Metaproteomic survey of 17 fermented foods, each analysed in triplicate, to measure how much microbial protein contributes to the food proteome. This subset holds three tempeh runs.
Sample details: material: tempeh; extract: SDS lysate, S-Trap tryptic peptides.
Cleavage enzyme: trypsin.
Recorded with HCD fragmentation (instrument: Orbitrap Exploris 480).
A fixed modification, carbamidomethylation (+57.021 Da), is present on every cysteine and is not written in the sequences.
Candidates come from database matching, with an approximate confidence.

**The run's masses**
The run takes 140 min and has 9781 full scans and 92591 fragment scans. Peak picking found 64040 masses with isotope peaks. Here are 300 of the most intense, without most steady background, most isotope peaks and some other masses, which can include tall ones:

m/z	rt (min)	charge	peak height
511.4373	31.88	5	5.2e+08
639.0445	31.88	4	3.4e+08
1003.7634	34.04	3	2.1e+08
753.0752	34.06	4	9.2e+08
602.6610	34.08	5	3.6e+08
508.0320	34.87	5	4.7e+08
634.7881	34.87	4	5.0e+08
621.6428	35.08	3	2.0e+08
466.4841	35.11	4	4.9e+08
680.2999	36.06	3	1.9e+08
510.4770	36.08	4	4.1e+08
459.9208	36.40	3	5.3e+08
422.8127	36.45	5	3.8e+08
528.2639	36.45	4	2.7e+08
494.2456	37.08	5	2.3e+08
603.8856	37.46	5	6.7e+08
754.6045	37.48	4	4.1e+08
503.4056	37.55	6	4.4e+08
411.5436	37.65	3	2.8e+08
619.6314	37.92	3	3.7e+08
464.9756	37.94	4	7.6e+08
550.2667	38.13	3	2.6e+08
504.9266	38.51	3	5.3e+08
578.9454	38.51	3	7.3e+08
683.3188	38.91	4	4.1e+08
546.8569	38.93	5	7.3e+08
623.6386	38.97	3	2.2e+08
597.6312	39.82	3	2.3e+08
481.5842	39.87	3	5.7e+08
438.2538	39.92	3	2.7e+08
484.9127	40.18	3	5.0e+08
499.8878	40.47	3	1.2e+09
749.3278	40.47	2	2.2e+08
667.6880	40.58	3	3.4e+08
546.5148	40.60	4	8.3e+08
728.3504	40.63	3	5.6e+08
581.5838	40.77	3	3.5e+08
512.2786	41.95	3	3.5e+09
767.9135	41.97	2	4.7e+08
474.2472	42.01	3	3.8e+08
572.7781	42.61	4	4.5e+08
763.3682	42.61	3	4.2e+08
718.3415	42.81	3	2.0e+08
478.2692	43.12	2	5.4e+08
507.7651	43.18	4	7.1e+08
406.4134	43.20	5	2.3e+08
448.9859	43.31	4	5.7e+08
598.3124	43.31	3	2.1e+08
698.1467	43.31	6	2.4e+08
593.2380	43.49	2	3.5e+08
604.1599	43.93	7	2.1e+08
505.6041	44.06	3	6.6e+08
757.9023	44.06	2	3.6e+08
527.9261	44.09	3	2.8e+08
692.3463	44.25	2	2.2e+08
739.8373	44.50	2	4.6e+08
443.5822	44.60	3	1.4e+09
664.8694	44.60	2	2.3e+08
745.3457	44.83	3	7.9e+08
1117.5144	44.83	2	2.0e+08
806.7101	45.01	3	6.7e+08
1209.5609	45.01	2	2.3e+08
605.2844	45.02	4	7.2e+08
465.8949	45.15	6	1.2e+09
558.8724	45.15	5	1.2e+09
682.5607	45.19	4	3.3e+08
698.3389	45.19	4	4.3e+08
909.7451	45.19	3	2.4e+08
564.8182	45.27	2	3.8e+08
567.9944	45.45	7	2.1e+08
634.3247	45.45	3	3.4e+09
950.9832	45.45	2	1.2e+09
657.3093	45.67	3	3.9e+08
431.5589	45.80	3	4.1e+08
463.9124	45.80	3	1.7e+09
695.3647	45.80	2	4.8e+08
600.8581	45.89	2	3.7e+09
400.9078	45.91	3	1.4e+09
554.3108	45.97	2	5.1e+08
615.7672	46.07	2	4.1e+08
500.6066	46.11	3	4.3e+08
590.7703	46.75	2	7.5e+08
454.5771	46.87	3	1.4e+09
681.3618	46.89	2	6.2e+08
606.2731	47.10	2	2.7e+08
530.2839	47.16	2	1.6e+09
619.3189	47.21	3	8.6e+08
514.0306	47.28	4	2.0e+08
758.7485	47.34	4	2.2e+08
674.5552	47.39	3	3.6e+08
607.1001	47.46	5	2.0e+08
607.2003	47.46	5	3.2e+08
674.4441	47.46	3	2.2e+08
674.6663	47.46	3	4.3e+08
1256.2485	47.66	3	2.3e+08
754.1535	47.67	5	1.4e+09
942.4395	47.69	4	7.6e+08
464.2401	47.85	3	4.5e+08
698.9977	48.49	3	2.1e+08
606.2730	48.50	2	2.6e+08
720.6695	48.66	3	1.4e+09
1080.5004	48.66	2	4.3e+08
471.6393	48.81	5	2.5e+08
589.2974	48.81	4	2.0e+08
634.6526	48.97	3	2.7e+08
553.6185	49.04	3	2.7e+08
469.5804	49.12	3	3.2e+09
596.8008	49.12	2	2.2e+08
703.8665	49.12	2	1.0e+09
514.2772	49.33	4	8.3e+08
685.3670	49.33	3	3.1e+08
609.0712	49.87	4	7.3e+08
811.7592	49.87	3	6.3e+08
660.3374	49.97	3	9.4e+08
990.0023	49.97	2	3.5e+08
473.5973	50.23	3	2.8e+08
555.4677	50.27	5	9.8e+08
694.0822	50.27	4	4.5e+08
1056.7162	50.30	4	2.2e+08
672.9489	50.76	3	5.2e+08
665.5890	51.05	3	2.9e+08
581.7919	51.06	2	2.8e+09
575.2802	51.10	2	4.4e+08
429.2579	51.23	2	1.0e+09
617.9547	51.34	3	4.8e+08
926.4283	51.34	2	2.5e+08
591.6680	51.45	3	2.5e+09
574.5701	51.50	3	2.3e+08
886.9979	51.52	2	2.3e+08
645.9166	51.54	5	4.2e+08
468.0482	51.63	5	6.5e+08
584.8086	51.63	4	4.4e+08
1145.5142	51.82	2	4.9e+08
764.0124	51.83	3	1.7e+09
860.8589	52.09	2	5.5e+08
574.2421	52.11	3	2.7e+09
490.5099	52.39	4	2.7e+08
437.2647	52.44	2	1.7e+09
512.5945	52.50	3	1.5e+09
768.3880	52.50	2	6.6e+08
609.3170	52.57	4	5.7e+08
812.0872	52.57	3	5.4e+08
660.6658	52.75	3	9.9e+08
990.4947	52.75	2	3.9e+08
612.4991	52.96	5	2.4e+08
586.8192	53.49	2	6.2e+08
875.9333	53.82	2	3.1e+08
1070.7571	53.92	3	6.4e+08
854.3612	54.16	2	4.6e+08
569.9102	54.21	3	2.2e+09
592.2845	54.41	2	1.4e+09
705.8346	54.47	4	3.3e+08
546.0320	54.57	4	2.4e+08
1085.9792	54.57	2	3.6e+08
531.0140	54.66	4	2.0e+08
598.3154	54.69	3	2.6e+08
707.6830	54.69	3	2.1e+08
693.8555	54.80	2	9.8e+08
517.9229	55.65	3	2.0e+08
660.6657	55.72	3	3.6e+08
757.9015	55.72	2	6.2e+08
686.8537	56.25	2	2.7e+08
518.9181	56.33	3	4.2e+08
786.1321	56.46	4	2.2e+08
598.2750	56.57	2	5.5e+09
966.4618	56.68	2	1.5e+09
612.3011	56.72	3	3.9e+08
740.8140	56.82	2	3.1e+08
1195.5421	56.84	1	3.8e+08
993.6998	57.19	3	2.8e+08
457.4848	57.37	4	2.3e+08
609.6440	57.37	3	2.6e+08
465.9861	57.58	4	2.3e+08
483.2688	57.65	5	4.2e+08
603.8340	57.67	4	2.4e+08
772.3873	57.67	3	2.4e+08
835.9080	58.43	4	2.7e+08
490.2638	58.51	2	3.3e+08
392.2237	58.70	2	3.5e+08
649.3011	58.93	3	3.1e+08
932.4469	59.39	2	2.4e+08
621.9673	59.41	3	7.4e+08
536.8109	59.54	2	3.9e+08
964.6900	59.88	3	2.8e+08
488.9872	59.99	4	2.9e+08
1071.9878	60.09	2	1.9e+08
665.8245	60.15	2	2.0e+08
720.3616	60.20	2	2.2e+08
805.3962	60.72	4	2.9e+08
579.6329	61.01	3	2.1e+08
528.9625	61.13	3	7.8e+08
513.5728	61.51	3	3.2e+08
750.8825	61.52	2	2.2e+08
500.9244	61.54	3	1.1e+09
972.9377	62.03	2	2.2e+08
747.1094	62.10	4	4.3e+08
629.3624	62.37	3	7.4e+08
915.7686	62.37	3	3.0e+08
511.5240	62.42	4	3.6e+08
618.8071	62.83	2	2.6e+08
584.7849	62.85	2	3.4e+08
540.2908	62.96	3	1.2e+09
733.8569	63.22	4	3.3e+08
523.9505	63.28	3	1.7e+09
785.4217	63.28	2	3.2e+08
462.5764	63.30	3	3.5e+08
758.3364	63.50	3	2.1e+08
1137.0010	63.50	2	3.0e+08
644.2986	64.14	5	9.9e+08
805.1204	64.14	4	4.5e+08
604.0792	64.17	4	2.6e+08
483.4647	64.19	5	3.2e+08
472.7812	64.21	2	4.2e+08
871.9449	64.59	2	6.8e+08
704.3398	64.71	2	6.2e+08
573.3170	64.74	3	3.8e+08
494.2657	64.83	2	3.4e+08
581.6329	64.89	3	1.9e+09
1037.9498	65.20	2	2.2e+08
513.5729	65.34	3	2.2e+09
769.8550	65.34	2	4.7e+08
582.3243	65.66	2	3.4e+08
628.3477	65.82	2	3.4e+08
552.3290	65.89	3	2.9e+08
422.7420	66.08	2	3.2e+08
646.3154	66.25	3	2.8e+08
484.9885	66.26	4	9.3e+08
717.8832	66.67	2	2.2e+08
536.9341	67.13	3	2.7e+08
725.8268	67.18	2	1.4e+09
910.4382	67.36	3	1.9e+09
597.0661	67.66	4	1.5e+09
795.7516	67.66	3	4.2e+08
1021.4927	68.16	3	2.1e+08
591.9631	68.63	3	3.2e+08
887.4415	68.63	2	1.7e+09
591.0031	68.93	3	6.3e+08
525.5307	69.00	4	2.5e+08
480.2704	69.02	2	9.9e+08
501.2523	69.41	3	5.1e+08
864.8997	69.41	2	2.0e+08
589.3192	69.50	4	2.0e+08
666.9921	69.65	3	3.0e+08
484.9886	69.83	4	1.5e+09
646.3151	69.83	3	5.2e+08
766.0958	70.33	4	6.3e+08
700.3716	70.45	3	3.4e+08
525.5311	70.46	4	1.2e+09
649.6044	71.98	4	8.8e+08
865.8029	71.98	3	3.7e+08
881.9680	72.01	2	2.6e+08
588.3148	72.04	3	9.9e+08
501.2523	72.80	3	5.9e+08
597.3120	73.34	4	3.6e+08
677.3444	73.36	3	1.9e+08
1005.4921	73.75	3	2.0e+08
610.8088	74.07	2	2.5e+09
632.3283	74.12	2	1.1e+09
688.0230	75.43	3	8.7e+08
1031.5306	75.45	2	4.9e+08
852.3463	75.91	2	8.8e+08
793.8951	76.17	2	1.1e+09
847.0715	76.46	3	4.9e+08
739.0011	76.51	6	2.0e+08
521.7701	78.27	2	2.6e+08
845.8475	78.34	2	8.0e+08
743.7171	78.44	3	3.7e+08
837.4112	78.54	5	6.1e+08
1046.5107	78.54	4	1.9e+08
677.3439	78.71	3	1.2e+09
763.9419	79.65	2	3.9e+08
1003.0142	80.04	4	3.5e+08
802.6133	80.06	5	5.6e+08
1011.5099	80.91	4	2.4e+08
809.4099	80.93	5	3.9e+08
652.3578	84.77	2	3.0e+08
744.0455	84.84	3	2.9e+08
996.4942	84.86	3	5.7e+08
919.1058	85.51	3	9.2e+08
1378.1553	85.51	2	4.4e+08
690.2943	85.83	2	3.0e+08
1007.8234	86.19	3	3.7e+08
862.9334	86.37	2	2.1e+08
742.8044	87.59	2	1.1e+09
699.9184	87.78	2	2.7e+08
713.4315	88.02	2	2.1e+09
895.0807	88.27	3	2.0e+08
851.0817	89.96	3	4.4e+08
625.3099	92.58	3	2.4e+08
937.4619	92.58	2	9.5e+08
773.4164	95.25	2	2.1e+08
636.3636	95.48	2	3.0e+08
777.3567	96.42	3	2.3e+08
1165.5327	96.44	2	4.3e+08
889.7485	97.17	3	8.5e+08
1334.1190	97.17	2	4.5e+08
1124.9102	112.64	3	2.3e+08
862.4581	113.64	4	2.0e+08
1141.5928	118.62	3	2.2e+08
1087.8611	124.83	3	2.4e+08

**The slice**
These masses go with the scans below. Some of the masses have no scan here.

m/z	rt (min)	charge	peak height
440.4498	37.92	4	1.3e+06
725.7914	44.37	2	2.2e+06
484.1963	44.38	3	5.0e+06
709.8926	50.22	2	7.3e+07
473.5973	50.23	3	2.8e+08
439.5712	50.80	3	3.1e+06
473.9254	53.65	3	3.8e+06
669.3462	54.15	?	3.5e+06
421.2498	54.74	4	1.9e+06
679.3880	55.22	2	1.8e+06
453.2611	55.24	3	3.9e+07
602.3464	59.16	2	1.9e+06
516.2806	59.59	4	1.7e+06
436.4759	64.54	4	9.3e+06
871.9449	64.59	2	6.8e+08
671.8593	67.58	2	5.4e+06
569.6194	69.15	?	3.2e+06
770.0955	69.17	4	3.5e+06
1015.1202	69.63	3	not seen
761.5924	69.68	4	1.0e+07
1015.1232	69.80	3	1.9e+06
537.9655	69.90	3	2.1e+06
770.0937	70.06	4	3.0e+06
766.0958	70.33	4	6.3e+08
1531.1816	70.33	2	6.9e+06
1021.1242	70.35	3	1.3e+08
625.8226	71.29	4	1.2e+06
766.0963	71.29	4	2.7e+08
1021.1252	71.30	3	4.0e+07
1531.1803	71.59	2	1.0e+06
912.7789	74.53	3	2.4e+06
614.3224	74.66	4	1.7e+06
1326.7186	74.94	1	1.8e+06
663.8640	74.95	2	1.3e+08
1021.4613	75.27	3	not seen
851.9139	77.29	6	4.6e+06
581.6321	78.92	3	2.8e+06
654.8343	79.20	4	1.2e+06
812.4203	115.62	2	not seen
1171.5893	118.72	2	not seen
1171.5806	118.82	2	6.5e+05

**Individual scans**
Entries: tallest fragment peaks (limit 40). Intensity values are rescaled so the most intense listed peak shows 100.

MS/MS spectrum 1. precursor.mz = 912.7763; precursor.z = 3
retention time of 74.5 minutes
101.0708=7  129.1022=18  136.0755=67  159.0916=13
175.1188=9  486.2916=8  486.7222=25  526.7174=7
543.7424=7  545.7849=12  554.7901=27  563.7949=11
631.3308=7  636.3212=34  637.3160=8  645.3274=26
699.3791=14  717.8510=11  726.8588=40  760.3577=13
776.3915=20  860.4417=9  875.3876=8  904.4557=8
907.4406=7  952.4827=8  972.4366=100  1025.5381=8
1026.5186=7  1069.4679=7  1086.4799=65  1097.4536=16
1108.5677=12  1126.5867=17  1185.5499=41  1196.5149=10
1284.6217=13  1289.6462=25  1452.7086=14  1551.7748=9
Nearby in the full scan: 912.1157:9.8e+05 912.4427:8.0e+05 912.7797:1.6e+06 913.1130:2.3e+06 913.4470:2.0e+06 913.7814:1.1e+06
Peptide: SGDALRVPAGTTYYVVNPDNDENLR
Chance of being right: 0.90
Competing matches: none found
Peaks accounted for: 136.0755 imm. Y, 175.1188 y(1), 486.7222 y(8)(2+), 543.7424 y(9)(2+), 554.7901 b(12)-18(2+), 563.7949 b(12)(2+), 636.3212 b(13)-18(2+), 645.3274 b(13)(2+), 699.3791 b(7), 717.8510 b(14)-18(2+), 726.8588 b(14)(2+), 760.3577 y(6), 776.3915 b(15)(2+), 875.3876 y(7), 972.4366 y(8), 1025.5381 b(11), 1086.4799 y(9), 1108.5677 b(12)-18, 1126.5867 b(12), 1185.5499 y(10), 1284.6217 y(11), 1289.6462 b(13), 1452.7086 b(14), 1551.7748 b(15)

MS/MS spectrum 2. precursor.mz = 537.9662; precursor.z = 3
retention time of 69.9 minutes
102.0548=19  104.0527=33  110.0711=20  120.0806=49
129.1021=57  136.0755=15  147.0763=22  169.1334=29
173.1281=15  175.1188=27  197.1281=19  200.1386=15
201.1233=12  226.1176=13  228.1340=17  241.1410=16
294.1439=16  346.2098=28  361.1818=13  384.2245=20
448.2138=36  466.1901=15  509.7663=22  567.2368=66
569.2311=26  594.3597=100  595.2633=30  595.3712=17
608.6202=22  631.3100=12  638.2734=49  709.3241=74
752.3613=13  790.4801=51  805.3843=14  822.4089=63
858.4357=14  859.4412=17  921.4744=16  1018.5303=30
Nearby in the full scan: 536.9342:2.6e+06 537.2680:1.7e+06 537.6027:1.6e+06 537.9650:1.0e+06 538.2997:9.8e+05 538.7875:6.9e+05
Peptide: KASPPLPVLNFSGER
Chance of being right: 0.99
Competing matches: none found
Peaks accounted for: 102.0548 imm. E, 120.0806 imm. F, 169.1334 int(PV-28), 175.1188 y(1), 197.1281 int(PV), 200.1386 b(2), 228.1340 int(LN), 241.1410 b(5)(2+), 346.2098 b(7)(2+), 361.1818 y(3), 384.2245 b(4), 448.2138 y(4), 509.7663 y(9)(2+), 594.3597 b(6), 709.3241 y(6), 790.4801 b(8), 805.3843 y(7)-17, 822.4089 y(7), 921.4744 y(8), 1018.5303 y(9)

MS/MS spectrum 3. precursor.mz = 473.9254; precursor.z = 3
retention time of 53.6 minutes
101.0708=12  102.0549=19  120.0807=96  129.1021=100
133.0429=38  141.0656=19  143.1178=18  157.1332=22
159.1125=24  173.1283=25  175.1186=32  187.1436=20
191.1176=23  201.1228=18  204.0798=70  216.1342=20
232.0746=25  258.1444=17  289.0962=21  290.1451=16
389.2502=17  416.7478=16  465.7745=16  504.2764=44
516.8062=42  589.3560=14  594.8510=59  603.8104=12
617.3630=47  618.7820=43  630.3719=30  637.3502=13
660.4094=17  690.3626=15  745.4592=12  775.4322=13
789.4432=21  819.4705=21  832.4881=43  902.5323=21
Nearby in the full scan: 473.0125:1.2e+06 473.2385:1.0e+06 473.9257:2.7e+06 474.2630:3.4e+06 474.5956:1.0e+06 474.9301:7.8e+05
Peptide: CAGVTVSKLTLN(deam)R
Chance of being right: 0.99
Competing matches: none found
Peaks accounted for: 133.0429 a(1), 173.1283 int(VT-28), 175.1186 y(1), 201.1228 int(VT), 204.0798 a(2), 216.1342 int(SK), 232.0746 b(2), 258.1444 int(GVT), 289.0962 b(3), 290.1451 y(2), 416.7478 y(7)(2+), 504.2764 y(4), 516.8062 y(9)(2+), 594.8510 y(11)(2+), 617.3630 y(5), 630.3719 y(12)(2+), 745.4592 y(6), 832.4881 y(7)

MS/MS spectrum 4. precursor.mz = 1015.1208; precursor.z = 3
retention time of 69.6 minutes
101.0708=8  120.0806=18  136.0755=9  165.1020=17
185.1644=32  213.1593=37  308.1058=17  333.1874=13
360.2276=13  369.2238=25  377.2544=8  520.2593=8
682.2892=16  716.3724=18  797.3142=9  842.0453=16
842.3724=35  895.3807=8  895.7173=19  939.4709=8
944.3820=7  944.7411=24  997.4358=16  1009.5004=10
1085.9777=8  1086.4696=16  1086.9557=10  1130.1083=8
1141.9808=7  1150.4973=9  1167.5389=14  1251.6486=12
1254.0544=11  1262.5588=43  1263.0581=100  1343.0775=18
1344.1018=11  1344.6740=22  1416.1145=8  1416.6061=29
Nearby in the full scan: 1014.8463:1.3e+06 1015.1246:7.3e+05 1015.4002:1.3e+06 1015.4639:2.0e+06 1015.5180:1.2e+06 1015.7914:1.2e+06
Peptide: LVFCPQQAEDDKCGDIGISIDHD(-h2o)DGTR
Chance of being right: 0.20
Competing matches: LVFCPQQAEDDKCGDIGISIDHDD(-h2o)GTR (0.20)
Too few site-determining ions to place the modification firmly.
Peaks accounted for under the best match: 101.0708 imm. Q, 120.0806 imm. F, 185.1644 a(2), 213.1593 b(2), 333.1874 y(3), 360.2276 b(3), 520.2593 b(4), 682.2892 y(6), 797.3142 y(7), 895.3807 y(24)(3+), 895.7173 y(24)(3+) M+1, 997.4358 y(9), 1085.9777 y(20)(2+), 1150.4973 y(11)-17, 1167.5389 y(11), 1254.0544 y(23)-17(2+), 1262.5588 y(23)(2+), 1263.0581 y(23)(2+) M+1, 1416.1145 y(25)(2+)

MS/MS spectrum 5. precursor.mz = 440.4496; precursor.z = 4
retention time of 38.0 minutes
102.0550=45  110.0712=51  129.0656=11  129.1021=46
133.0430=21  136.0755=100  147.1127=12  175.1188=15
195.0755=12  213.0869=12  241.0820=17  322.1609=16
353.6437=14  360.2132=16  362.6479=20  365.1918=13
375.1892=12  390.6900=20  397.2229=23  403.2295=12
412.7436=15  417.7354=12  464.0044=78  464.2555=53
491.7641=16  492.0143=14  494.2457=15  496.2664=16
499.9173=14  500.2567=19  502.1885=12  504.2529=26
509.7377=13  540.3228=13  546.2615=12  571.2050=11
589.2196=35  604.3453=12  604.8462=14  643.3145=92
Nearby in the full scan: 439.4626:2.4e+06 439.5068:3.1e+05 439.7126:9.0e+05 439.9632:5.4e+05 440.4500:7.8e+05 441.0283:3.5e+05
Peptide: DDRDSYNLHPGDAQR
Chance of being right: 0.99
Competing matches: none found
Peaks accounted for: 110.0712 imm. H, 136.0755 imm. Y, 175.1188 y(1), 322.1609 y(6)(2+), 365.1918 int(NLH), 390.6900 y(7)(2+), 502.1885 b(4), 504.2529 y(9)(2+), 546.2615 y(5), 571.2050 b(5)-18, 589.2196 b(5), 643.3145 y(6)

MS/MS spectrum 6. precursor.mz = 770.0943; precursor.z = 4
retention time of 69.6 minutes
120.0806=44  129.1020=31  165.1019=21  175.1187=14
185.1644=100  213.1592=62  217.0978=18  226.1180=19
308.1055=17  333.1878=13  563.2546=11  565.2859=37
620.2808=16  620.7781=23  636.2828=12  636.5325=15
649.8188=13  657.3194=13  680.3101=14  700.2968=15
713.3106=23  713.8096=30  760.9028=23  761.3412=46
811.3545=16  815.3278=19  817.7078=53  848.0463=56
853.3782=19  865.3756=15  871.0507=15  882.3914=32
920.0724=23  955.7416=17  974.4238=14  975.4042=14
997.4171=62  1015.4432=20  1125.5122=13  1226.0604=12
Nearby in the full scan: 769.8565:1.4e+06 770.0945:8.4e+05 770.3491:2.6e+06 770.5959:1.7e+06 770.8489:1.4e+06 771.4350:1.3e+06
Peptide: LVFCP(ox)QQAEDDKCGDIGISIDHDDGTR
Chance of being right: 0.35
Competing matches: none found
Peaks accounted for: 120.0806 imm. F, 175.1187 y(1), 185.1644 a(2), 213.1592 b(2), 333.1878 y(3), 649.8188 y(12)(2+), 700.2968 y(6), 815.3278 y(7), 853.3782 y(23)(3+), 955.7416 y(25)(3+), 1015.4432 y(9)

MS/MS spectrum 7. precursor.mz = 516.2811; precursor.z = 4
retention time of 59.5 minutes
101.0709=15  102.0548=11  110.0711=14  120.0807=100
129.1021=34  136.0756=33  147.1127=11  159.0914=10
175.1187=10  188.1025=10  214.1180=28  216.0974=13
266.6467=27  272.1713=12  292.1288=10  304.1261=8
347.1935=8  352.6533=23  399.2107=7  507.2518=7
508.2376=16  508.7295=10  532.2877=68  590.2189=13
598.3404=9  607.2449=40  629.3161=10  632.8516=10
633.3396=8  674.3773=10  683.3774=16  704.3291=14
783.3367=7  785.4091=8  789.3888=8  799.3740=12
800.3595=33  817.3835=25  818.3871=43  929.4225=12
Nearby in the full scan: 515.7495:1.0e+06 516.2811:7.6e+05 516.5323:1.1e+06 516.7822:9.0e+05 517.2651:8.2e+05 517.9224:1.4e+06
Peptide: SEKLARPVLGGSSTFPYPR
Chance of being right: 0.60
Competing matches: none found
Peaks accounted for: 102.0548 imm. E, 120.0807 imm. F, 136.0756 imm. Y, 175.1187 y(1), 266.6467 y(4)(2+), 272.1713 y(2), 532.2877 y(4), 598.3404 b(12)(2+), 632.8516 b(13)-18(2+), 633.3396 b(13)-17(2+), 683.3774 b(14)-18(2+)

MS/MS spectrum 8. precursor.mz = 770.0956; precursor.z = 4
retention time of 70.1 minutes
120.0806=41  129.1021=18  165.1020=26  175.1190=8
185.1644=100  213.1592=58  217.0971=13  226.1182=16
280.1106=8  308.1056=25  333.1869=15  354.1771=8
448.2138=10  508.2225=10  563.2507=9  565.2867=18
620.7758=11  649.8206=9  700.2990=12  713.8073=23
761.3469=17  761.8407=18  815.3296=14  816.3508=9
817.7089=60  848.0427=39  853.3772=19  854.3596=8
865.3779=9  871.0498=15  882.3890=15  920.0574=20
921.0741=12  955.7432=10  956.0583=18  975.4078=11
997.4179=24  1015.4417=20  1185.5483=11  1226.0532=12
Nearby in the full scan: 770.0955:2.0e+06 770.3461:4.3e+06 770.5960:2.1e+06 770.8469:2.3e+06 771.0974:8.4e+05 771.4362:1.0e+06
Peptide: LVFCP(ox)QQAEDDKCGDIGISIDHDDGTR
Chance of being right: 0.35
Competing matches: none found
Peaks accounted for: 120.0806 imm. F, 175.1190 y(1), 185.1644 a(2), 213.1592 b(2), 280.1106 int(FC-28), 308.1056 int(FC), 333.1869 y(3), 448.2138 y(4), 508.2225 y(9)(2+), 649.8206 y(12)(2+), 700.2990 y(6), 815.3296 y(7), 853.3772 y(23)(3+), 955.7432 y(25)(3+), 975.4078 b(17)(2+), 1015.4417 y(9), 1185.5483 y(11)

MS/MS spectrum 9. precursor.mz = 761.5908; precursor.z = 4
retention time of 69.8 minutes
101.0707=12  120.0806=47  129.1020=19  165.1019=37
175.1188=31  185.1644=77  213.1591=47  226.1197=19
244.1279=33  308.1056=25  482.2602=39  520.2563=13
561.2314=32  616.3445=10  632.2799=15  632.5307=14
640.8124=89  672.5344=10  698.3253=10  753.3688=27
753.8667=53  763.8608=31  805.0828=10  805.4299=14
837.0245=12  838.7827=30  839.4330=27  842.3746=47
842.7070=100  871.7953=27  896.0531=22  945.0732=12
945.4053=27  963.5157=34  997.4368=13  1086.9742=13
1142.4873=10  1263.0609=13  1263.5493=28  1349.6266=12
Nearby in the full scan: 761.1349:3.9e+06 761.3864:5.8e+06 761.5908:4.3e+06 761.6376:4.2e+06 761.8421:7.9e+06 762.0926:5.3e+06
Peptide: LVFCPQQAEDDKCGDIGISIDHDDGT(-h2o)R
Chance of being right: 0.15
Competing matches: LVFCPQQAEDDKCGDIGIS(-h2o)IDHDDGTR (0.10)
Too few site-determining ions to place the modification firmly.
Peaks accounted for under the best match: 101.0707 imm. Q, 120.0806 imm. F, 175.1188 y(1), 185.1644 a(2), 213.1591 b(2), 520.2563 b(4), 640.8124 y(12)(2+), 698.3253 y(13)(2+), 997.4368 y(9)

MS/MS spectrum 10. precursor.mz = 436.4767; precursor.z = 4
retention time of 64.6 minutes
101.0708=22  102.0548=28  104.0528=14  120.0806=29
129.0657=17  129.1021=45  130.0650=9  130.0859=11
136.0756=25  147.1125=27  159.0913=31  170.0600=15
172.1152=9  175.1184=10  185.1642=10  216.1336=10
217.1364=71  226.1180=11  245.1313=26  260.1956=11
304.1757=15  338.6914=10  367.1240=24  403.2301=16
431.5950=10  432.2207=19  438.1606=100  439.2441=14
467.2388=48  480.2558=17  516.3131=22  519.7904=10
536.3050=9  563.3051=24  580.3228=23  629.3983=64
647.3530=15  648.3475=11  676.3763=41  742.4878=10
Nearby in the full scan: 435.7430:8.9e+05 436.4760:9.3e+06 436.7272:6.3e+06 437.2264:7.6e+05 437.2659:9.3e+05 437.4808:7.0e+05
Peptide: RFYLAGNQEQEFLK
Chance of being right: 0.90
Competing matches: none found
Peaks accounted for: 101.0708 imm. Q, 102.0548 imm. E, 120.0806 imm. F, 129.1021 y(1)-18, 130.0859 y(1)-17, 136.0756 imm. Y, 147.1125 y(1), 260.1956 y(2), 304.1757 b(2), 432.2207 precursor-17(4+), 439.2441 a(3), 467.2388 b(3), 536.3050 y(4), 580.3228 b(4)

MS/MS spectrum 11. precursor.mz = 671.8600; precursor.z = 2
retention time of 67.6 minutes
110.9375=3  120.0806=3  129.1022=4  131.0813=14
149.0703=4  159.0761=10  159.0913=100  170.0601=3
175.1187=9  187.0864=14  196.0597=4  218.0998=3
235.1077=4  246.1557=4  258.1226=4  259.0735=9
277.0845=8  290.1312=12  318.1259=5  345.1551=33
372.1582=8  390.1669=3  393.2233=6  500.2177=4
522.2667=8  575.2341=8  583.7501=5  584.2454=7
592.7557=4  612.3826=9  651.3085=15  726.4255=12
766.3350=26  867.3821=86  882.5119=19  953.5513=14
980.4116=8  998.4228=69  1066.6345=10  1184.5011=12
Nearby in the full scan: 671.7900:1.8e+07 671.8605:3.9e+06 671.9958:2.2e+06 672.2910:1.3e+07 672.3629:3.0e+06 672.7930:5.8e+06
Peptide: EM(ox)LAGVNPNLIR
Chance of being right: 0.99
Competing matches: none found
Peaks accounted for: 175.1187 y(1), 259.0735 b(2)-18, 277.0845 b(2), 372.1582 b(3)-18, 390.1669 b(3), 500.2177 b(5)-18, 612.3826 y(5), 726.4255 y(6), 882.5119 y(8), 953.5513 y(9), 1066.6345 y(10)
Another precursor seems to contribute: SAWMTDEEFAR, 2+, precursor 671.79. Ions: 159.0761 b(2), 246.1557 y(2), 345.1551 b(3), 393.2233 y(3), 522.2667 y(4), 651.3085 y(5), 766.3350 y(6), 867.3821 y(7), 998.4228 y(8), 1184.5011 y(9)

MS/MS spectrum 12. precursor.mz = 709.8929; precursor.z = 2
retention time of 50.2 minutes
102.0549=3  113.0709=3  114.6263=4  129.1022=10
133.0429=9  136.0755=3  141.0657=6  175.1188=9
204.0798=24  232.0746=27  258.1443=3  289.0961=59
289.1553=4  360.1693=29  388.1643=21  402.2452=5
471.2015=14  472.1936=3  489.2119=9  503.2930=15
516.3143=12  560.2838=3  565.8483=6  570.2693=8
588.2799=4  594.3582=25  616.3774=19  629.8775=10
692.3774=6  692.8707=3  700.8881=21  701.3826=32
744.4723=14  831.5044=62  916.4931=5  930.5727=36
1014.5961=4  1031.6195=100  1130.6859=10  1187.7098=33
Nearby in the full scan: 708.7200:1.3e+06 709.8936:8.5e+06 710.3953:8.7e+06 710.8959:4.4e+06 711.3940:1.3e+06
Compared with scan 3, this peptide measures about 0.98 Da lighter. Recurring here: that scan's b(2), b(3) and y(1). Moved by the same mass, divided by the ion's charge: that scan's y(4) to 503.2930, y(5) to 616.3774, y(6) to 744.4723, y(7) to 831.5044, y(9)(2+) to 516.3143.
Peptide: CAGVTVSKLTLNR
Chance of being right: 0.99
Competing matches: none found
Peaks accounted for: 133.0429 a(1), 175.1188 y(1), 204.0798 a(2), 232.0746 b(2), 258.1443 int(GVT), 289.0961 b(3), 360.1693 a(4), 388.1643 b(4), 402.2452 y(3), 471.2015 b(5)-18, 489.2119 b(5), 503.2930 y(4), 516.3143 y(9)(2+), 560.2838 a(6), 565.8483 y(10)(2+), 570.2693 b(6)-18, 588.2799 b(6), 594.3582 y(11)(2+), 616.3774 y(5), 629.8775 y(12)(2+), 700.8881 precursor-18(2+), 701.3826 precursor-17(2+), 744.4723 y(6), 831.5044 y(7), 916.4931 b(9), 930.5727 y(8), 1014.5961 y(9)-17, 1031.6195 y(9), 1130.6859 y(10), 1187.7098 y(11)

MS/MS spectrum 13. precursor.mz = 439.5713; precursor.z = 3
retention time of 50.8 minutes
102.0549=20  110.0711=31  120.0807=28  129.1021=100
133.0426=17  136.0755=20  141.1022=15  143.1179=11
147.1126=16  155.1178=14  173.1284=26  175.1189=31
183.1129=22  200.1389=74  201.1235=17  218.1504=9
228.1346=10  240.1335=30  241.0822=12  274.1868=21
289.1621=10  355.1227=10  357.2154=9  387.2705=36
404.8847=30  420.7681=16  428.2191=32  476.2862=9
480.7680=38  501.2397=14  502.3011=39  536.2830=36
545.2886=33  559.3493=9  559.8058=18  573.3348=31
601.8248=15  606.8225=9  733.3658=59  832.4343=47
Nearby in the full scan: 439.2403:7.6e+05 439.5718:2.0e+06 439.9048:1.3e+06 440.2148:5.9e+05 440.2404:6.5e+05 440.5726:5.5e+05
Peptide: NLEKVCADLVR
Chance of being right: 0.99
Competing matches: none found
Peaks accounted for: 102.0549 imm. E, 133.0426 imm. C(cam), 175.1189 y(1), 200.1389 a(2), 228.1346 b(2), 274.1868 y(2), 357.2154 int(EKV), 387.2705 y(3), 480.7680 y(8)(2+), 502.3011 y(4), 536.2830 y(9)-18(2+), 545.2886 y(9)(2+), 573.3348 y(5), 733.3658 y(6), 832.4343 y(7)

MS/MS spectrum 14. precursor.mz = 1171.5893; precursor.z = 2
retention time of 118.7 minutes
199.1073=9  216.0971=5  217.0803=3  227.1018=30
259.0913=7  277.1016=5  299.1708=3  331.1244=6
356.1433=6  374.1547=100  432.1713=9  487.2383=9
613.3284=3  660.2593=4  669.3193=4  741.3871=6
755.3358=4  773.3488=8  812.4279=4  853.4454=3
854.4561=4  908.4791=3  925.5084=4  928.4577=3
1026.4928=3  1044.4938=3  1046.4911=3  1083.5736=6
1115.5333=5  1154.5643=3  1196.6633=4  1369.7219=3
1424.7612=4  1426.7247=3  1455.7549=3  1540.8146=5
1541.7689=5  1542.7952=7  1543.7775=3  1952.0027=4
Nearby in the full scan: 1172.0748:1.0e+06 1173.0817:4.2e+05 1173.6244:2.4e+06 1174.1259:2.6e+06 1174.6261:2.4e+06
Peptide: TNDTPMIGTLAGANSLLNALPEE
Chance of being right: 0.90
Competing matches: none found
Peaks accounted for: 199.1073 int(TP), 216.0971 b(2), 217.0803 int(DT), 227.1018 int(PE), 259.0913 y(2)-18, 277.1016 y(2), 299.1708 int(LNA), 331.1244 b(3), 356.1433 y(3)-18, 374.1547 y(3), 432.1713 b(4), 487.2383 y(4), 660.2593 b(6), 755.3358 b(7)-18, 773.3488 b(7), 1026.4928 b(10)-18, 1044.4938 b(10), 1115.5333 b(11)

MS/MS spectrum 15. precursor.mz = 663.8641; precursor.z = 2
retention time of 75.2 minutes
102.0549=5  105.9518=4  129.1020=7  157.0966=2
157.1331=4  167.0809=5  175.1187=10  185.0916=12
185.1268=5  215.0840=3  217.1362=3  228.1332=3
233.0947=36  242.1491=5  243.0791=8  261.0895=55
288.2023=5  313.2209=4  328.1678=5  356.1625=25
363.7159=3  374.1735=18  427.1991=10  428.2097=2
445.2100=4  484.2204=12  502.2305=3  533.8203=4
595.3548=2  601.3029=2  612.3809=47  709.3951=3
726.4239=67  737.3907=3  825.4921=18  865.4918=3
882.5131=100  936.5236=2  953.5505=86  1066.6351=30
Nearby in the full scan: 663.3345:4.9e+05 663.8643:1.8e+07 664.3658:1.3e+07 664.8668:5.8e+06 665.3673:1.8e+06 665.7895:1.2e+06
Relative to scan 11, this peptide measures about 15.99 Da lighter. Shared peaks include scan 11's y(1), y(5), y(6), y(8), y(9) and y(10). Shifted by that mass: that scan's b(2) to 261.0895, b(3) to 374.1735.
Peptide: EMLAGVNPNLIR
Chance of being right: 0.99
Competing matches: none found
Peaks accounted for: 102.0549 a(1), 129.1020 int(GV-28), 157.0966 int(GV), 157.1331 int(LA-28), 175.1187 y(1), 185.1268 int(LA), 228.1332 int(NL), 233.0947 a(2), 242.1491 int(LAG), 243.0791 b(2)-18, 261.0895 b(2), 288.2023 y(2), 356.1625 b(3)-18, 363.7159 y(6)(2+), 374.1735 b(3), 427.1991 b(4)-18, 445.2100 b(4), 484.2204 b(5)-18, 502.2305 b(5), 533.8203 y(10)(2+), 595.3548 y(5)-17, 601.3029 b(6), 612.3809 y(5), 709.3951 y(6)-17, 726.4239 y(6), 825.4921 y(7), 865.4918 y(8)-17, 882.5131 y(8), 936.5236 y(9)-17, 953.5505 y(9), 1066.6351 y(10)

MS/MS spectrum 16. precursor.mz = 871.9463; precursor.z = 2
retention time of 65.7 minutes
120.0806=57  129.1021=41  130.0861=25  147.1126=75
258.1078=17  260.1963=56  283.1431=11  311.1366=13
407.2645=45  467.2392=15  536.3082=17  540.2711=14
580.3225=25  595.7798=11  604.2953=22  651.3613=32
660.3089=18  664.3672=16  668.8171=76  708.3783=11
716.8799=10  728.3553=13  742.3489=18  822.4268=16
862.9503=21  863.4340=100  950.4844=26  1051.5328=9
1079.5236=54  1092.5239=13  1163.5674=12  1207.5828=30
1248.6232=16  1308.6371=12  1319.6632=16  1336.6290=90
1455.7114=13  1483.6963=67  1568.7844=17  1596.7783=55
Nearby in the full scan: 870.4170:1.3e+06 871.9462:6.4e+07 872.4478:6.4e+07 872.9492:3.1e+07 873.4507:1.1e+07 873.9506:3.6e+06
The same neutral mass as scan 10, in a different charge state. Recurring here: that scan's b(3), b(4), y(1), y(2) and y(4).
Peptide: RFYLAGNQEQEFLK
Chance of being right: 0.99
Competing matches: none found
Peaks accounted for: 120.0806 imm. F, 129.1021 y(1)-18, 130.0861 y(1)-17, 147.1126 y(1), 258.1078 int(QE), 260.1963 y(2), 283.1431 int(FY-28), 311.1366 int(FY), 407.2645 y(3), 467.2392 b(3), 536.3082 y(4), 540.2711 b(9)(2+), 580.3225 b(4), 595.7798 b(10)-17(2+), 604.2953 b(10)(2+), 651.3613 b(5), 660.3089 b(11)-17(2+), 664.3672 y(5), 668.8171 b(11)(2+), 708.3783 b(6), 742.3489 b(12)(2+), 822.4268 b(7), 863.4340 precursor-17(2+), 950.4844 b(8), 1051.5328 a(9), 1079.5236 b(9), 1092.5239 y(9), 1163.5674 y(10), 1207.5828 b(10), 1308.6371 a(11), 1336.6290 b(11), 1483.6963 b(12), 1568.7844 y(13)-18, 1596.7783 b(13)

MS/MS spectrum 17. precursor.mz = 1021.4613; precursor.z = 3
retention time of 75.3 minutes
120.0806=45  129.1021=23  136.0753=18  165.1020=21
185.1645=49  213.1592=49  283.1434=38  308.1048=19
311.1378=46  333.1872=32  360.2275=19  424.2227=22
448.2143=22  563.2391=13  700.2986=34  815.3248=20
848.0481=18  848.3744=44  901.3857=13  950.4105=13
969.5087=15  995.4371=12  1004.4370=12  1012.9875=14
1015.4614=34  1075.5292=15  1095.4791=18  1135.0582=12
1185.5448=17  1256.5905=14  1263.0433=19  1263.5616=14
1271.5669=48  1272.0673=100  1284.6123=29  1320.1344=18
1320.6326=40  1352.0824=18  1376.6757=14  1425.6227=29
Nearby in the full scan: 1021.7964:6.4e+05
Peptide: LVFCPQQAEDDKCGDIGISIDHDDGTR via the M+1 peak
Chance of being right: 0.85
Competing matches: none found
Peaks accounted for: 120.0806 imm. F, 185.1645 a(2), 213.1592 b(2), 333.1872 y(3), 360.2275 b(3), 448.2143 y(4), 563.2391 y(5), 700.2986 y(6), 815.3248 y(7), 901.3857 y(24)(3+), 950.4105 y(25)(3+), 1185.5448 y(11), 1263.0433 y(23)-17(2+), 1271.5669 y(23)(2+), 1272.0673 y(23)(2+) M+1

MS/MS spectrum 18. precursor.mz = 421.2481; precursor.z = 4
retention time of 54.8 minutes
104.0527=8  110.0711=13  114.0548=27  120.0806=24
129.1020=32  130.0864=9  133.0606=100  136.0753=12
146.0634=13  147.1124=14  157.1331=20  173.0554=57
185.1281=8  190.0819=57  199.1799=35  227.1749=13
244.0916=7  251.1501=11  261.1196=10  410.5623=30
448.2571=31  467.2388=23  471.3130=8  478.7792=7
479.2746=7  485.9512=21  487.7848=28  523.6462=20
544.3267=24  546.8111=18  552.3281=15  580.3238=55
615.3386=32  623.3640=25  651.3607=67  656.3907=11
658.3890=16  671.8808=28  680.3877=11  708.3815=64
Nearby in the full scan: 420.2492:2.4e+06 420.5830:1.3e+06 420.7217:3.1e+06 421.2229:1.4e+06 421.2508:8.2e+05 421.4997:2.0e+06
Peptide: (ac)-ALILHATKANKNAFK
Chance of being right: 0.85
Competing matches: none found
Peaks accounted for: 110.0711 imm. H, 114.0548 b(1), 120.0806 imm. F, 129.1020 y(1)-18, 130.0864 y(1)-17, 147.1124 y(1), 410.5623 y(11)(3+), 448.2571 y(12)(3+), 485.9512 y(13)(3+), 523.6462 y(14)(3+), 546.8111 y(10)(2+), 615.3386 y(11)(2+), 671.8808 y(12)(2+)

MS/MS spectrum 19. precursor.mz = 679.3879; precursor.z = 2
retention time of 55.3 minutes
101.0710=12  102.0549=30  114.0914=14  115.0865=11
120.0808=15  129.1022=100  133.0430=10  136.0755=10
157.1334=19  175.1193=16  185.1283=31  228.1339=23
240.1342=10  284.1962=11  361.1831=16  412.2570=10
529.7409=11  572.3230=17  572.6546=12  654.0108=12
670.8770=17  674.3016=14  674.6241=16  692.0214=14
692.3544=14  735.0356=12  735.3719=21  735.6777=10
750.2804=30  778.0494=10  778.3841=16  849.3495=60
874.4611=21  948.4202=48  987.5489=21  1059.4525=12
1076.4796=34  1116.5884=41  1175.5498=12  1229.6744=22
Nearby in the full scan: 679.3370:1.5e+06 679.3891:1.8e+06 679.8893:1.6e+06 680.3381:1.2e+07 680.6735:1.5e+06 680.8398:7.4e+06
Peptide: KLEIDDDLKLR
Chance of being right: 0.99
Competing matches: none found
Peaks accounted for: 102.0549 imm. E, 175.1193 y(1), 670.8770 precursor-17(2+), 874.4611 y(7), 987.5489 y(8), 1116.5884 y(9), 1229.6744 y(10)

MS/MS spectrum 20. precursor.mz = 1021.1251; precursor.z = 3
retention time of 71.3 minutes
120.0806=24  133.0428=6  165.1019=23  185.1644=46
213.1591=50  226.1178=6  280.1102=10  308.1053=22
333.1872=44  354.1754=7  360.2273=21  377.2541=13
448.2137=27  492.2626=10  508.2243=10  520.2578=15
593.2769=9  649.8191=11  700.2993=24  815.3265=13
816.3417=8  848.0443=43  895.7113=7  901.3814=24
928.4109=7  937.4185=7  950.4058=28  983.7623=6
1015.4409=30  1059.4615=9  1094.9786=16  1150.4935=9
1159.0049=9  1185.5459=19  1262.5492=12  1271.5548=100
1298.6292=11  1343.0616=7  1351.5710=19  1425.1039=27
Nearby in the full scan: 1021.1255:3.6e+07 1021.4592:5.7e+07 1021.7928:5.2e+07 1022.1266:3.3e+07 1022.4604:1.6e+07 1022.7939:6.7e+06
Peptide: LVFCPQQAEDDKCGDIGISIDHDDGTR
Chance of being right: 0.99
Competing matches: none found
Peaks accounted for: 120.0806 imm. F, 133.0428 imm. C(cam), 185.1644 a(2), 213.1591 b(2), 226.1178 int(PQ), 280.1102 int(FC-28), 308.1053 int(FC), 333.1872 y(3), 354.1754 int(PQQ), 360.2273 b(3), 448.2137 y(4), 492.2626 a(4), 508.2243 y(9)(2+), 520.2578 b(4), 593.2769 y(11)(2+), 649.8191 y(12)(2+), 700.2993 y(6), 815.3265 y(7), 816.3417 b(14)-17(2+), 901.3814 y(24)(3+), 928.4109 y(8), 937.4185 y(17)(2+), 950.4058 y(25)(3+), 1015.4409 y(9), 1059.4615 y(19)(2+), 1094.9786 y(20)(2+), 1150.4935 y(21)-17(2+), 1159.0049 y(21)(2+), 1185.5459 y(11), 1262.5492 y(23)-18(2+), 1271.5548 y(23)(2+), 1298.6292 y(12), 1343.0616 y(24)-17(2+), 1351.5710 y(24)(2+), 1425.1039 y(25)(2+)

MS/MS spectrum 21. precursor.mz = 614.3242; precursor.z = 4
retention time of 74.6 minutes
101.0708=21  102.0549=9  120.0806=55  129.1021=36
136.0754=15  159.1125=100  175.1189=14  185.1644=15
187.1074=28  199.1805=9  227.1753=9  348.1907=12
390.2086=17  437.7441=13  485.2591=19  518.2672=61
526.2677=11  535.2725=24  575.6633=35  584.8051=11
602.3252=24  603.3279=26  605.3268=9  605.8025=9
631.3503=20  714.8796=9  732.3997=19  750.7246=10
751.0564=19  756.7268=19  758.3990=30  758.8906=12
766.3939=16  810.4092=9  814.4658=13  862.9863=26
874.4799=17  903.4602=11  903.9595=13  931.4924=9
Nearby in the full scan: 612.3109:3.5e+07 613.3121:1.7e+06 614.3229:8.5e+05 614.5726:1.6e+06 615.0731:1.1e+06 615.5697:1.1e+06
Peptide: SVSDADIRKYQLFAQTLQQSR
Chance of being right: 0.90
Competing matches: none found
Peaks accounted for: 101.0708 imm. Q, 120.0806 imm. F, 136.0754 imm. Y, 159.1125 a(2), 175.1189 y(1), 187.1074 b(2), 390.2086 y(3), 518.2672 y(4), 631.3503 y(5), 732.3997 y(6), 756.7268 y(19)(3+), 903.4602 b(16)-18(2+), 903.9595 b(16)-17(2+), 931.4924 y(8)

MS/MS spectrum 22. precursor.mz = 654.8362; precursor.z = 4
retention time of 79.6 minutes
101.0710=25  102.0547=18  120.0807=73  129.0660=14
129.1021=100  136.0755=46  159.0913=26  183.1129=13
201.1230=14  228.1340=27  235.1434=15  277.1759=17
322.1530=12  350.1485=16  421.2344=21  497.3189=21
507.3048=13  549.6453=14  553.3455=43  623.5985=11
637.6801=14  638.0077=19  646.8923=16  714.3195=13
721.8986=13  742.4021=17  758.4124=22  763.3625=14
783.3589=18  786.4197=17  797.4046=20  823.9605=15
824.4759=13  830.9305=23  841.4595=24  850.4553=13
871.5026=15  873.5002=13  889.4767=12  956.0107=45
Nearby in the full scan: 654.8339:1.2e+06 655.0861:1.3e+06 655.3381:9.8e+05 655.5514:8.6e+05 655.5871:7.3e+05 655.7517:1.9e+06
Peptide: GAVYWEPNKPLTIEEFNMPRPK
Chance of being right: 0.90
Competing matches: none found
Peaks accounted for: 101.0710 a(2), 102.0547 imm. E, 120.0807 imm. F, 129.0660 b(2), 129.1021 y(1)-18, 136.0755 imm. Y, 159.0913 imm. W, 228.1340 b(3), 322.1530 int(YW-28), 350.1485 int(YW), 497.3189 y(4), 637.6801 y(16)(3+), 742.4021 y(6), 786.4197 y(13)(2+), 841.4595 y(14)-18(2+), 850.4553 y(14)(2+), 889.4767 y(7), 956.0107 y(16)(2+)

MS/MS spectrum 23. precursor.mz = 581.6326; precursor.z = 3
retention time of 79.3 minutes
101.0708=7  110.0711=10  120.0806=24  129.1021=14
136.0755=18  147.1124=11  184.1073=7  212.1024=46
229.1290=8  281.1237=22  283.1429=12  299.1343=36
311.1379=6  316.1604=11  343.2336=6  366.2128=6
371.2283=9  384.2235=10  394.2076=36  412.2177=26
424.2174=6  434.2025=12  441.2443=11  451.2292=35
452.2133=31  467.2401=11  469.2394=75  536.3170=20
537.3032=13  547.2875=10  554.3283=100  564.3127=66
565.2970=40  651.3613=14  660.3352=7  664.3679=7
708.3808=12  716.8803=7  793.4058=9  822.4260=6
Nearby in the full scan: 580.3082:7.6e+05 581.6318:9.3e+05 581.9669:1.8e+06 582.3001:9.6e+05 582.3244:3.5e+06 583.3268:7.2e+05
The same neutral mass as scan 10, in a different charge state, but 15 min later. Recurring here: that scan's b(3), y(1) and y(4).
Peptide: RFYLAGNQEQEFLK
Chance of being right: 0.99
Competing matches: none found
Peaks accounted for: 101.0708 imm. Q, 120.0806 imm. F, 129.1021 y(1)-18, 136.0755 imm. Y, 147.1124 y(1), 467.2401 b(3), 536.3170 y(4), 651.3613 b(5), 664.3679 y(5), 708.3808 b(6), 793.4058 y(6), 822.4260 b(7)

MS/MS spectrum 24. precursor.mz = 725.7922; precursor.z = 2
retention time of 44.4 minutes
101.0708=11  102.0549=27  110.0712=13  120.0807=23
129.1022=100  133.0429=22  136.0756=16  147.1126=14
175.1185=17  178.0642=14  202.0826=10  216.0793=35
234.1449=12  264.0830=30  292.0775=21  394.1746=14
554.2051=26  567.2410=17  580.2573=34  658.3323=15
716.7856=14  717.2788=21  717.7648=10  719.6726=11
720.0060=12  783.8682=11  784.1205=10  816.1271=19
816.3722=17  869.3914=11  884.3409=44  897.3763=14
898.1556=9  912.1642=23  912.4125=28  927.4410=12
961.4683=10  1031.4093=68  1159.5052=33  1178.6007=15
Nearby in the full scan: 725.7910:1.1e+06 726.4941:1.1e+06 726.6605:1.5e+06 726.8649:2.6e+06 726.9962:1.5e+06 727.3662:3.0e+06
Peptide: CMKFCGICCSK
Chance of being right: 0.99
Competing matches: none found
Peaks accounted for: 120.0807 imm. F, 129.1022 y(1)-18, 133.0429 a(1), 147.1126 y(1), 234.1449 y(2), 264.0830 a(2), 292.0775 b(2), 394.1746 y(3), 554.2051 y(4), 567.2410 b(4), 580.2573 y(9)(2+), 716.7856 precursor-18(2+), 717.2788 precursor-17(2+), 884.3409 y(7), 897.3763 b(7), 1031.4093 y(8), 1159.5052 y(9)

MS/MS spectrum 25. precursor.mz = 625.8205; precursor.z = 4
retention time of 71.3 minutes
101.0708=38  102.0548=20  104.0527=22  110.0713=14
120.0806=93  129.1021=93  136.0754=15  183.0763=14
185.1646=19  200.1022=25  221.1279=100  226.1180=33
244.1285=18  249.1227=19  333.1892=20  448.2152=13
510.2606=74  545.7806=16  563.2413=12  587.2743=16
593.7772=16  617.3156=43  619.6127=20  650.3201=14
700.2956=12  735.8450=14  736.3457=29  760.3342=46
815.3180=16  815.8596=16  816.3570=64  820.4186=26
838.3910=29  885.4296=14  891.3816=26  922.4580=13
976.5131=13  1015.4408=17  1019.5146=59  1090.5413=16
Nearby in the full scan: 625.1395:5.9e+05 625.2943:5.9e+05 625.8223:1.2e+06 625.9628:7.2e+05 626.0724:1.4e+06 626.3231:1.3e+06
Peptide: TFQSTADKGLTIFAPNDEAFKAK
Chance of being right: 0.60
Competing matches: none found
Peaks accounted for: 101.0708 imm. Q, 102.0548 imm. E, 120.0806 imm. F, 129.1021 y(1)-18, 221.1279 a(2), 249.1227 b(2), 510.2606 y(9)(2+), 545.7806 y(10)(2+), 922.4580 y(8), 1019.5146 y(9), 1090.5413 y(10)

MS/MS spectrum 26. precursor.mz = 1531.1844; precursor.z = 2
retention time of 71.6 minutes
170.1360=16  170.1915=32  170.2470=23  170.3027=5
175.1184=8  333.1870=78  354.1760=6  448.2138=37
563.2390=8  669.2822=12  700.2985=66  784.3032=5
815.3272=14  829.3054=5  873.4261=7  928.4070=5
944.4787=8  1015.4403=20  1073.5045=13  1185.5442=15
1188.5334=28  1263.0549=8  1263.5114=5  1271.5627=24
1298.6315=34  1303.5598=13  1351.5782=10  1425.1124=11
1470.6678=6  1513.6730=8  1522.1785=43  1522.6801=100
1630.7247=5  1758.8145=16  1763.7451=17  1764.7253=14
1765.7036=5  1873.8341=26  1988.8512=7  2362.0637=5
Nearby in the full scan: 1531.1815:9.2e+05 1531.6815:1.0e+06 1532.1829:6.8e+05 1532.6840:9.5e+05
The same neutral mass as scan 20, in a different charge state and at about the same time. The peaks in common include scan 20's y(7), y(8), y(9), y(11), y(12), y(23)(2+), y(24)(2+) and y(25)(2+).
Peptide: LVFCPQQAEDDKCGDIGISIDHDDGTR
Chance of being right: 0.99
Competing matches: none found
Peaks accounted for: 175.1184 y(1), 333.1870 y(3), 354.1760 int(PQQ), 448.2138 y(4), 563.2390 y(5), 669.2822 int(PQQAED), 700.2985 y(6), 815.3272 y(7), 873.4261 b(7), 928.4070 y(8), 1015.4403 y(9), 1073.5045 b(9), 1185.5442 y(11), 1188.5334 b(10), 1263.0549 y(23)-17(2+), 1271.5627 y(23)(2+), 1298.6315 y(12), 1303.5598 b(11), 1351.5782 y(24)(2+), 1425.1124 y(25)(2+), 1470.6678 y(14), 1522.1785 precursor-18(2+), 1522.6801 precursor-17(2+), 1630.7247 y(15), 1758.8145 y(16), 1763.7451 b(15), 1873.8341 y(17), 1988.8512 y(18), 2362.0637 b(21)

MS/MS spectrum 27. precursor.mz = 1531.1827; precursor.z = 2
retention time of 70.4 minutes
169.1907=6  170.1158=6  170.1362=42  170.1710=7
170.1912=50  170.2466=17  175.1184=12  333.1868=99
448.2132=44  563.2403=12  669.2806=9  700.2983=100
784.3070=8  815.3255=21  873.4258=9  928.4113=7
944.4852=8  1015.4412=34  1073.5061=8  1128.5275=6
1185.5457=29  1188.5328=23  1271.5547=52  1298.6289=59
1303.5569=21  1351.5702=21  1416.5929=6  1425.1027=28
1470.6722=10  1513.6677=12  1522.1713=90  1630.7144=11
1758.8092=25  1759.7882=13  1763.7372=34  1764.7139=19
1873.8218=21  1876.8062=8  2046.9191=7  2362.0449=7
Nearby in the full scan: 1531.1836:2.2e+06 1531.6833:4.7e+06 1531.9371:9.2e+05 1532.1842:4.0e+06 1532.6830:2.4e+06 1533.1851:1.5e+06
Same neutral mass as scan 20, in a different charge state. Recurring here: that scan's y(7), y(8), y(9), y(11), y(12), y(23)(2+), y(24)(2+) and y(25)(2+).
Peptide: LVFCPQQAEDDKCGDIGISIDHDDGTR
Chance of being right: 0.99
Competing matches: none found
Peaks accounted for: 175.1184 y(1), 333.1868 y(3), 448.2132 y(4), 563.2403 y(5), 669.2806 int(PQQAED), 700.2983 y(6), 815.3255 y(7), 873.4258 b(7), 928.4113 y(8), 1015.4412 y(9), 1073.5061 b(9), 1128.5275 y(10), 1185.5457 y(11), 1188.5328 b(10), 1271.5547 y(23)(2+), 1298.6289 y(12), 1303.5569 b(11), 1351.5702 y(24)(2+), 1416.5929 y(25)-17(2+), 1425.1027 y(25)(2+), 1470.6722 y(14), 1522.1713 precursor-18(2+), 1630.7144 y(15), 1758.8092 y(16), 1763.7372 b(15), 1873.8218 y(17), 1876.8062 b(16), 2046.9191 b(18), 2362.0449 b(21)

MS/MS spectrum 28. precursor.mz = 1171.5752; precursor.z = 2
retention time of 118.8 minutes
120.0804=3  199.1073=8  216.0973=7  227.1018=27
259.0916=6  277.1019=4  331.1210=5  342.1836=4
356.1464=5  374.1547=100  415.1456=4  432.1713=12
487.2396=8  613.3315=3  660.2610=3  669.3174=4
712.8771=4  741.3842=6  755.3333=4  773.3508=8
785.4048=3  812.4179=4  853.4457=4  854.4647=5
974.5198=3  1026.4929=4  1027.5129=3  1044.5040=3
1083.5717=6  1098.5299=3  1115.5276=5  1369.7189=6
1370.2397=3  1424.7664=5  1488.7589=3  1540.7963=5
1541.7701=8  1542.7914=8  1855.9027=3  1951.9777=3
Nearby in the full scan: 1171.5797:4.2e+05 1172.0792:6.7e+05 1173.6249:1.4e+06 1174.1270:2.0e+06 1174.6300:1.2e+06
The same precursor as scan 14 and at about the same time. Shared peaks include that scan's b(4), b(6), b(7), b(10), b(11), y(2), y(3) and y(4).
Peptide: TNDTPMIGTLAGANSLLNALPEE
Chance of being right: 0.99
Competing matches: none found
Peaks accounted for: 199.1073 int(TP), 216.0973 b(2), 227.1018 int(PE), 259.0916 y(2)-18, 277.1019 y(2), 331.1210 b(3), 342.1836 int(PMI), 356.1464 y(3)-18, 374.1547 y(3), 415.1456 b(4)-17, 432.1713 b(4), 487.2396 y(4), 613.3315 int(PMIGTL), 660.2610 b(6), 755.3333 b(7)-18, 773.3508 b(7), 785.4048 y(7), 1026.4929 b(10)-18, 1044.5040 b(10), 1098.5299 b(11)-17, 1115.5276 b(11), 1855.9027 b(19), 1951.9777 b(20)-17

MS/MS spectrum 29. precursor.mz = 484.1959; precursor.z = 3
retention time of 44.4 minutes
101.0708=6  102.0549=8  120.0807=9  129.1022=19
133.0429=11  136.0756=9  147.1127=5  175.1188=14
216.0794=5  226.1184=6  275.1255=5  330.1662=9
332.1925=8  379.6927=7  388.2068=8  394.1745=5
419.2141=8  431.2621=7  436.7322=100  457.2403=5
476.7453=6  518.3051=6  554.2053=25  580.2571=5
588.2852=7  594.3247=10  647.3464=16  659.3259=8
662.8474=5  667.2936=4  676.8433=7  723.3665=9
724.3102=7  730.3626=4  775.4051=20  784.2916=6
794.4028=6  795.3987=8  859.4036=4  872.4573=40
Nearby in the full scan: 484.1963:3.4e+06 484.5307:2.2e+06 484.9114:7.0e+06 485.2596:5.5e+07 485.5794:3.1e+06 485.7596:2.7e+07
Same neutral mass as scan 24, at another charge and at about the same time. The peaks in common include that scan's y(1), y(3), y(4) and y(9)(2+).
Peptide: CMKFCGICCSK
Chance of being right: 0.99
Competing matches: none found
Peaks accounted for: 120.0807 imm. F, 129.1022 y(1)-18, 133.0429 a(1), 147.1127 y(1), 394.1745 y(3), 554.2053 y(4), 580.2571 y(9)(2+), 667.2936 y(5), 724.3102 y(6), 784.2916 b(6)
Another precursor seems to contribute: HHLAEAAEYVGQK, 3+, precursor 484.91. Ions: 275.1255 b(2), 332.1925 y(3), 388.2068 b(3), 431.2621 y(4), 588.2852 b(5), 594.3247 y(5), 659.3259 b(6), 723.3665 y(6), 730.3626 b(7), 794.4028 y(7), 859.4036 b(8)

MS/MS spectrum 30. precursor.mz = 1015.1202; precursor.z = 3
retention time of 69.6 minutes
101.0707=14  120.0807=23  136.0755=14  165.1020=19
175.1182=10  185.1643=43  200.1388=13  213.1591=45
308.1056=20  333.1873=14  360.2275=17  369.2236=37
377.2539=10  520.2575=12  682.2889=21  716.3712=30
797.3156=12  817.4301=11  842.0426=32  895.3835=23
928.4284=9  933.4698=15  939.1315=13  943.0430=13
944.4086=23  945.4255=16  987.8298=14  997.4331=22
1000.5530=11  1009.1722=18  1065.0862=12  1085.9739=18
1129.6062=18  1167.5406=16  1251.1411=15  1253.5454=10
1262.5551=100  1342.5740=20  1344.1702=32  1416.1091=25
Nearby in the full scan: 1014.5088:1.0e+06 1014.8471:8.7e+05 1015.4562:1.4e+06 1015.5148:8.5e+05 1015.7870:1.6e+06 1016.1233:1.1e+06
Peptide: LVFCPQQAEDDKCGDIGISIDHD(-h2o)DGTR
Chance of being right: 0.20
Competing matches: LVFCPQQAEDDKCGDIGISIDHDD(-h2o)GTR (0.20)
Too few site-determining ions to place the modification firmly.
Peaks accounted for under the best match: 101.0707 imm. Q, 120.0807 imm. F, 175.1182 y(1), 185.1643 a(2), 213.1591 b(2), 308.1056 int(FC), 333.1873 y(3), 360.2275 b(3), 520.2575 b(4), 682.2889 y(6), 797.3156 y(7), 895.3835 y(24)(3+), 944.4086 y(25)(3+), 997.4331 y(9), 1085.9739 y(20)(2+), 1167.5406 y(11), 1253.5454 y(23)-18(2+), 1262.5551 y(23)(2+), 1342.5740 y(24)(2+), 1416.1091 y(25)(2+)

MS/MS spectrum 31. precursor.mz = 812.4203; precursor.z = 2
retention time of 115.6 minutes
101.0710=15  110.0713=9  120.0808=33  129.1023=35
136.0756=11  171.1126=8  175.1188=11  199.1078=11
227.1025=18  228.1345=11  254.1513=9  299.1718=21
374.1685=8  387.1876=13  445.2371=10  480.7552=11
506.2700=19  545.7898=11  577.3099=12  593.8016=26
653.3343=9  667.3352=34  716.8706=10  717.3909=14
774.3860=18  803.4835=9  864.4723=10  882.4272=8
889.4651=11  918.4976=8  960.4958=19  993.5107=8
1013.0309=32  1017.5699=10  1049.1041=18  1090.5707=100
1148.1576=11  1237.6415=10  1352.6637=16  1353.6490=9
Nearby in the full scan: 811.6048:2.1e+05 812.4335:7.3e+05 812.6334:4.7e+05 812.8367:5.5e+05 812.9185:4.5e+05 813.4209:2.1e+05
Peptide: GTIDFPEFLNLMAR
Chance of being right: 0.90
Competing matches: none found
Peaks accounted for: 120.0808 imm. F, 175.1188 y(1), 254.1513 b(3)-18, 374.1685 int(FPE), 387.1876 b(4), 545.7898 y(9)(2+), 864.4723 y(7), 993.5107 y(8), 1090.5707 y(9), 1237.6415 y(10), 1352.6637 y(11)

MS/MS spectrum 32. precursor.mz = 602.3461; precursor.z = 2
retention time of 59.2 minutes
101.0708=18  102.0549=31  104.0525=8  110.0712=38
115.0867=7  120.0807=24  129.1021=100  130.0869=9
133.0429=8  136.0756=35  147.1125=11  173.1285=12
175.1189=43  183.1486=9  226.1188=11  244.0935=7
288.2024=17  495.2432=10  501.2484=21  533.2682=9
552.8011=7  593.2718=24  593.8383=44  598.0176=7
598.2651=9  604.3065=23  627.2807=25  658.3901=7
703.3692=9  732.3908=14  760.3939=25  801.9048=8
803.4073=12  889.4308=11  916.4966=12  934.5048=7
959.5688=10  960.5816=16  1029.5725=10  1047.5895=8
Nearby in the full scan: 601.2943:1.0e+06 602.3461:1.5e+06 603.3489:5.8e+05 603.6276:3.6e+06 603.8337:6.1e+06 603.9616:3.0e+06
Peptide: RIFEGEALLR
Chance of being right: 0.90
Competing matches: none found
Peaks accounted for: 102.0549 imm. E, 120.0807 imm. F, 175.1189 y(1), 288.2024 y(2), 593.8383 precursor-17(2+), 658.3901 y(6), 803.4073 b(7), 916.4966 b(8), 934.5048 y(8), 1029.5725 b(9), 1047.5895 y(9)

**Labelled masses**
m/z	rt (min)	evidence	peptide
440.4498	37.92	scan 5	DDRDSYNLHPGDAQR
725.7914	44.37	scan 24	CMKFCGICCSK
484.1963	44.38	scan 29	CMKFCGICCSK
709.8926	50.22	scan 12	CAGVTVSKLTLNR
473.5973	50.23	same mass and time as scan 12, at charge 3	CAGVTVSKLTLNR
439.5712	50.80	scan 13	NLEKVCADLVR
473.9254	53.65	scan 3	CAGVTVSKLTLN(deam)R
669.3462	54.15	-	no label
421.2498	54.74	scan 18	(ac)-ALILHATKANKNAFK
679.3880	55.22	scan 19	KLEIDDDLKLR
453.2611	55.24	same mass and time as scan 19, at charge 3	KLEIDDDLKLR
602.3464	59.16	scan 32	RIFEGEALLR
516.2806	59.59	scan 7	SEKLARPVLGGSSTFPYPR (uncertain)
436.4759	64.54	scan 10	RFYLAGNQEQEFLK
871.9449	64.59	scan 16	RFYLAGNQEQEFLK
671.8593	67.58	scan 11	EM(ox)LAGVNPNLIR
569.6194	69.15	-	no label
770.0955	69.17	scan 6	LVFCP(ox)QQAEDDKCGDIGISIDHDDGTR (only a guess)
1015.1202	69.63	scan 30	LVFCPQQAEDDKCGDIGISIDHD(-h2o)DGTR (only a guess)
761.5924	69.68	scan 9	LVFCPQQAEDDKCGDIGISIDHDDGT(-h2o)R (only a guess)
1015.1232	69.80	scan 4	LVFCPQQAEDDKCGDIGISIDHD(-h2o)DGTR (only a guess)
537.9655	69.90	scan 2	KASPPLPVLNFSGER
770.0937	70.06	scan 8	LVFCP(ox)QQAEDDKCGDIGISIDHDDGTR (only a guess)
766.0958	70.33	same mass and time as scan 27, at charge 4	LVFCPQQAEDDKCGDIGISIDHDDGTR
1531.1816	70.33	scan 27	LVFCPQQAEDDKCGDIGISIDHDDGTR
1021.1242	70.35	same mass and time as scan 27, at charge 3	LVFCPQQAEDDKCGDIGISIDHDDGTR
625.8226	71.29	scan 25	TFQSTADKGLTIFAPNDEAFKAK (uncertain)
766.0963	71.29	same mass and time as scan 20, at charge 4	LVFCPQQAEDDKCGDIGISIDHDDGTR
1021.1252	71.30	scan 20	LVFCPQQAEDDKCGDIGISIDHDDGTR
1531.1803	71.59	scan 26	LVFCPQQAEDDKCGDIGISIDHDDGTR
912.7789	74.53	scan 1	SGDALRVPAGTTYYVVNPDNDENLR
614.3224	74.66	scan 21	SVSDADIRKYQLFAQTLQQSR
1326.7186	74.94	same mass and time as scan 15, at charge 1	EMLAGVNPNLIR
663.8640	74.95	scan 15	EMLAGVNPNLIR
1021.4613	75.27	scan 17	LVFCPQQAEDDKCGDIGISIDHDDGTR via the M+1 peak
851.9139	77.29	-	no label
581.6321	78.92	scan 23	RFYLAGNQEQEFLK
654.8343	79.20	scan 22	GAVYWEPNKPLTIEEFNMPRPK
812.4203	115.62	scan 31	GTIDFPEFLNLMAR
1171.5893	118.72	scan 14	TNDTPMIGTLAGANSLLNALPEE
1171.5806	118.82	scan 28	TNDTPMIGTLAGANSLLNALPEE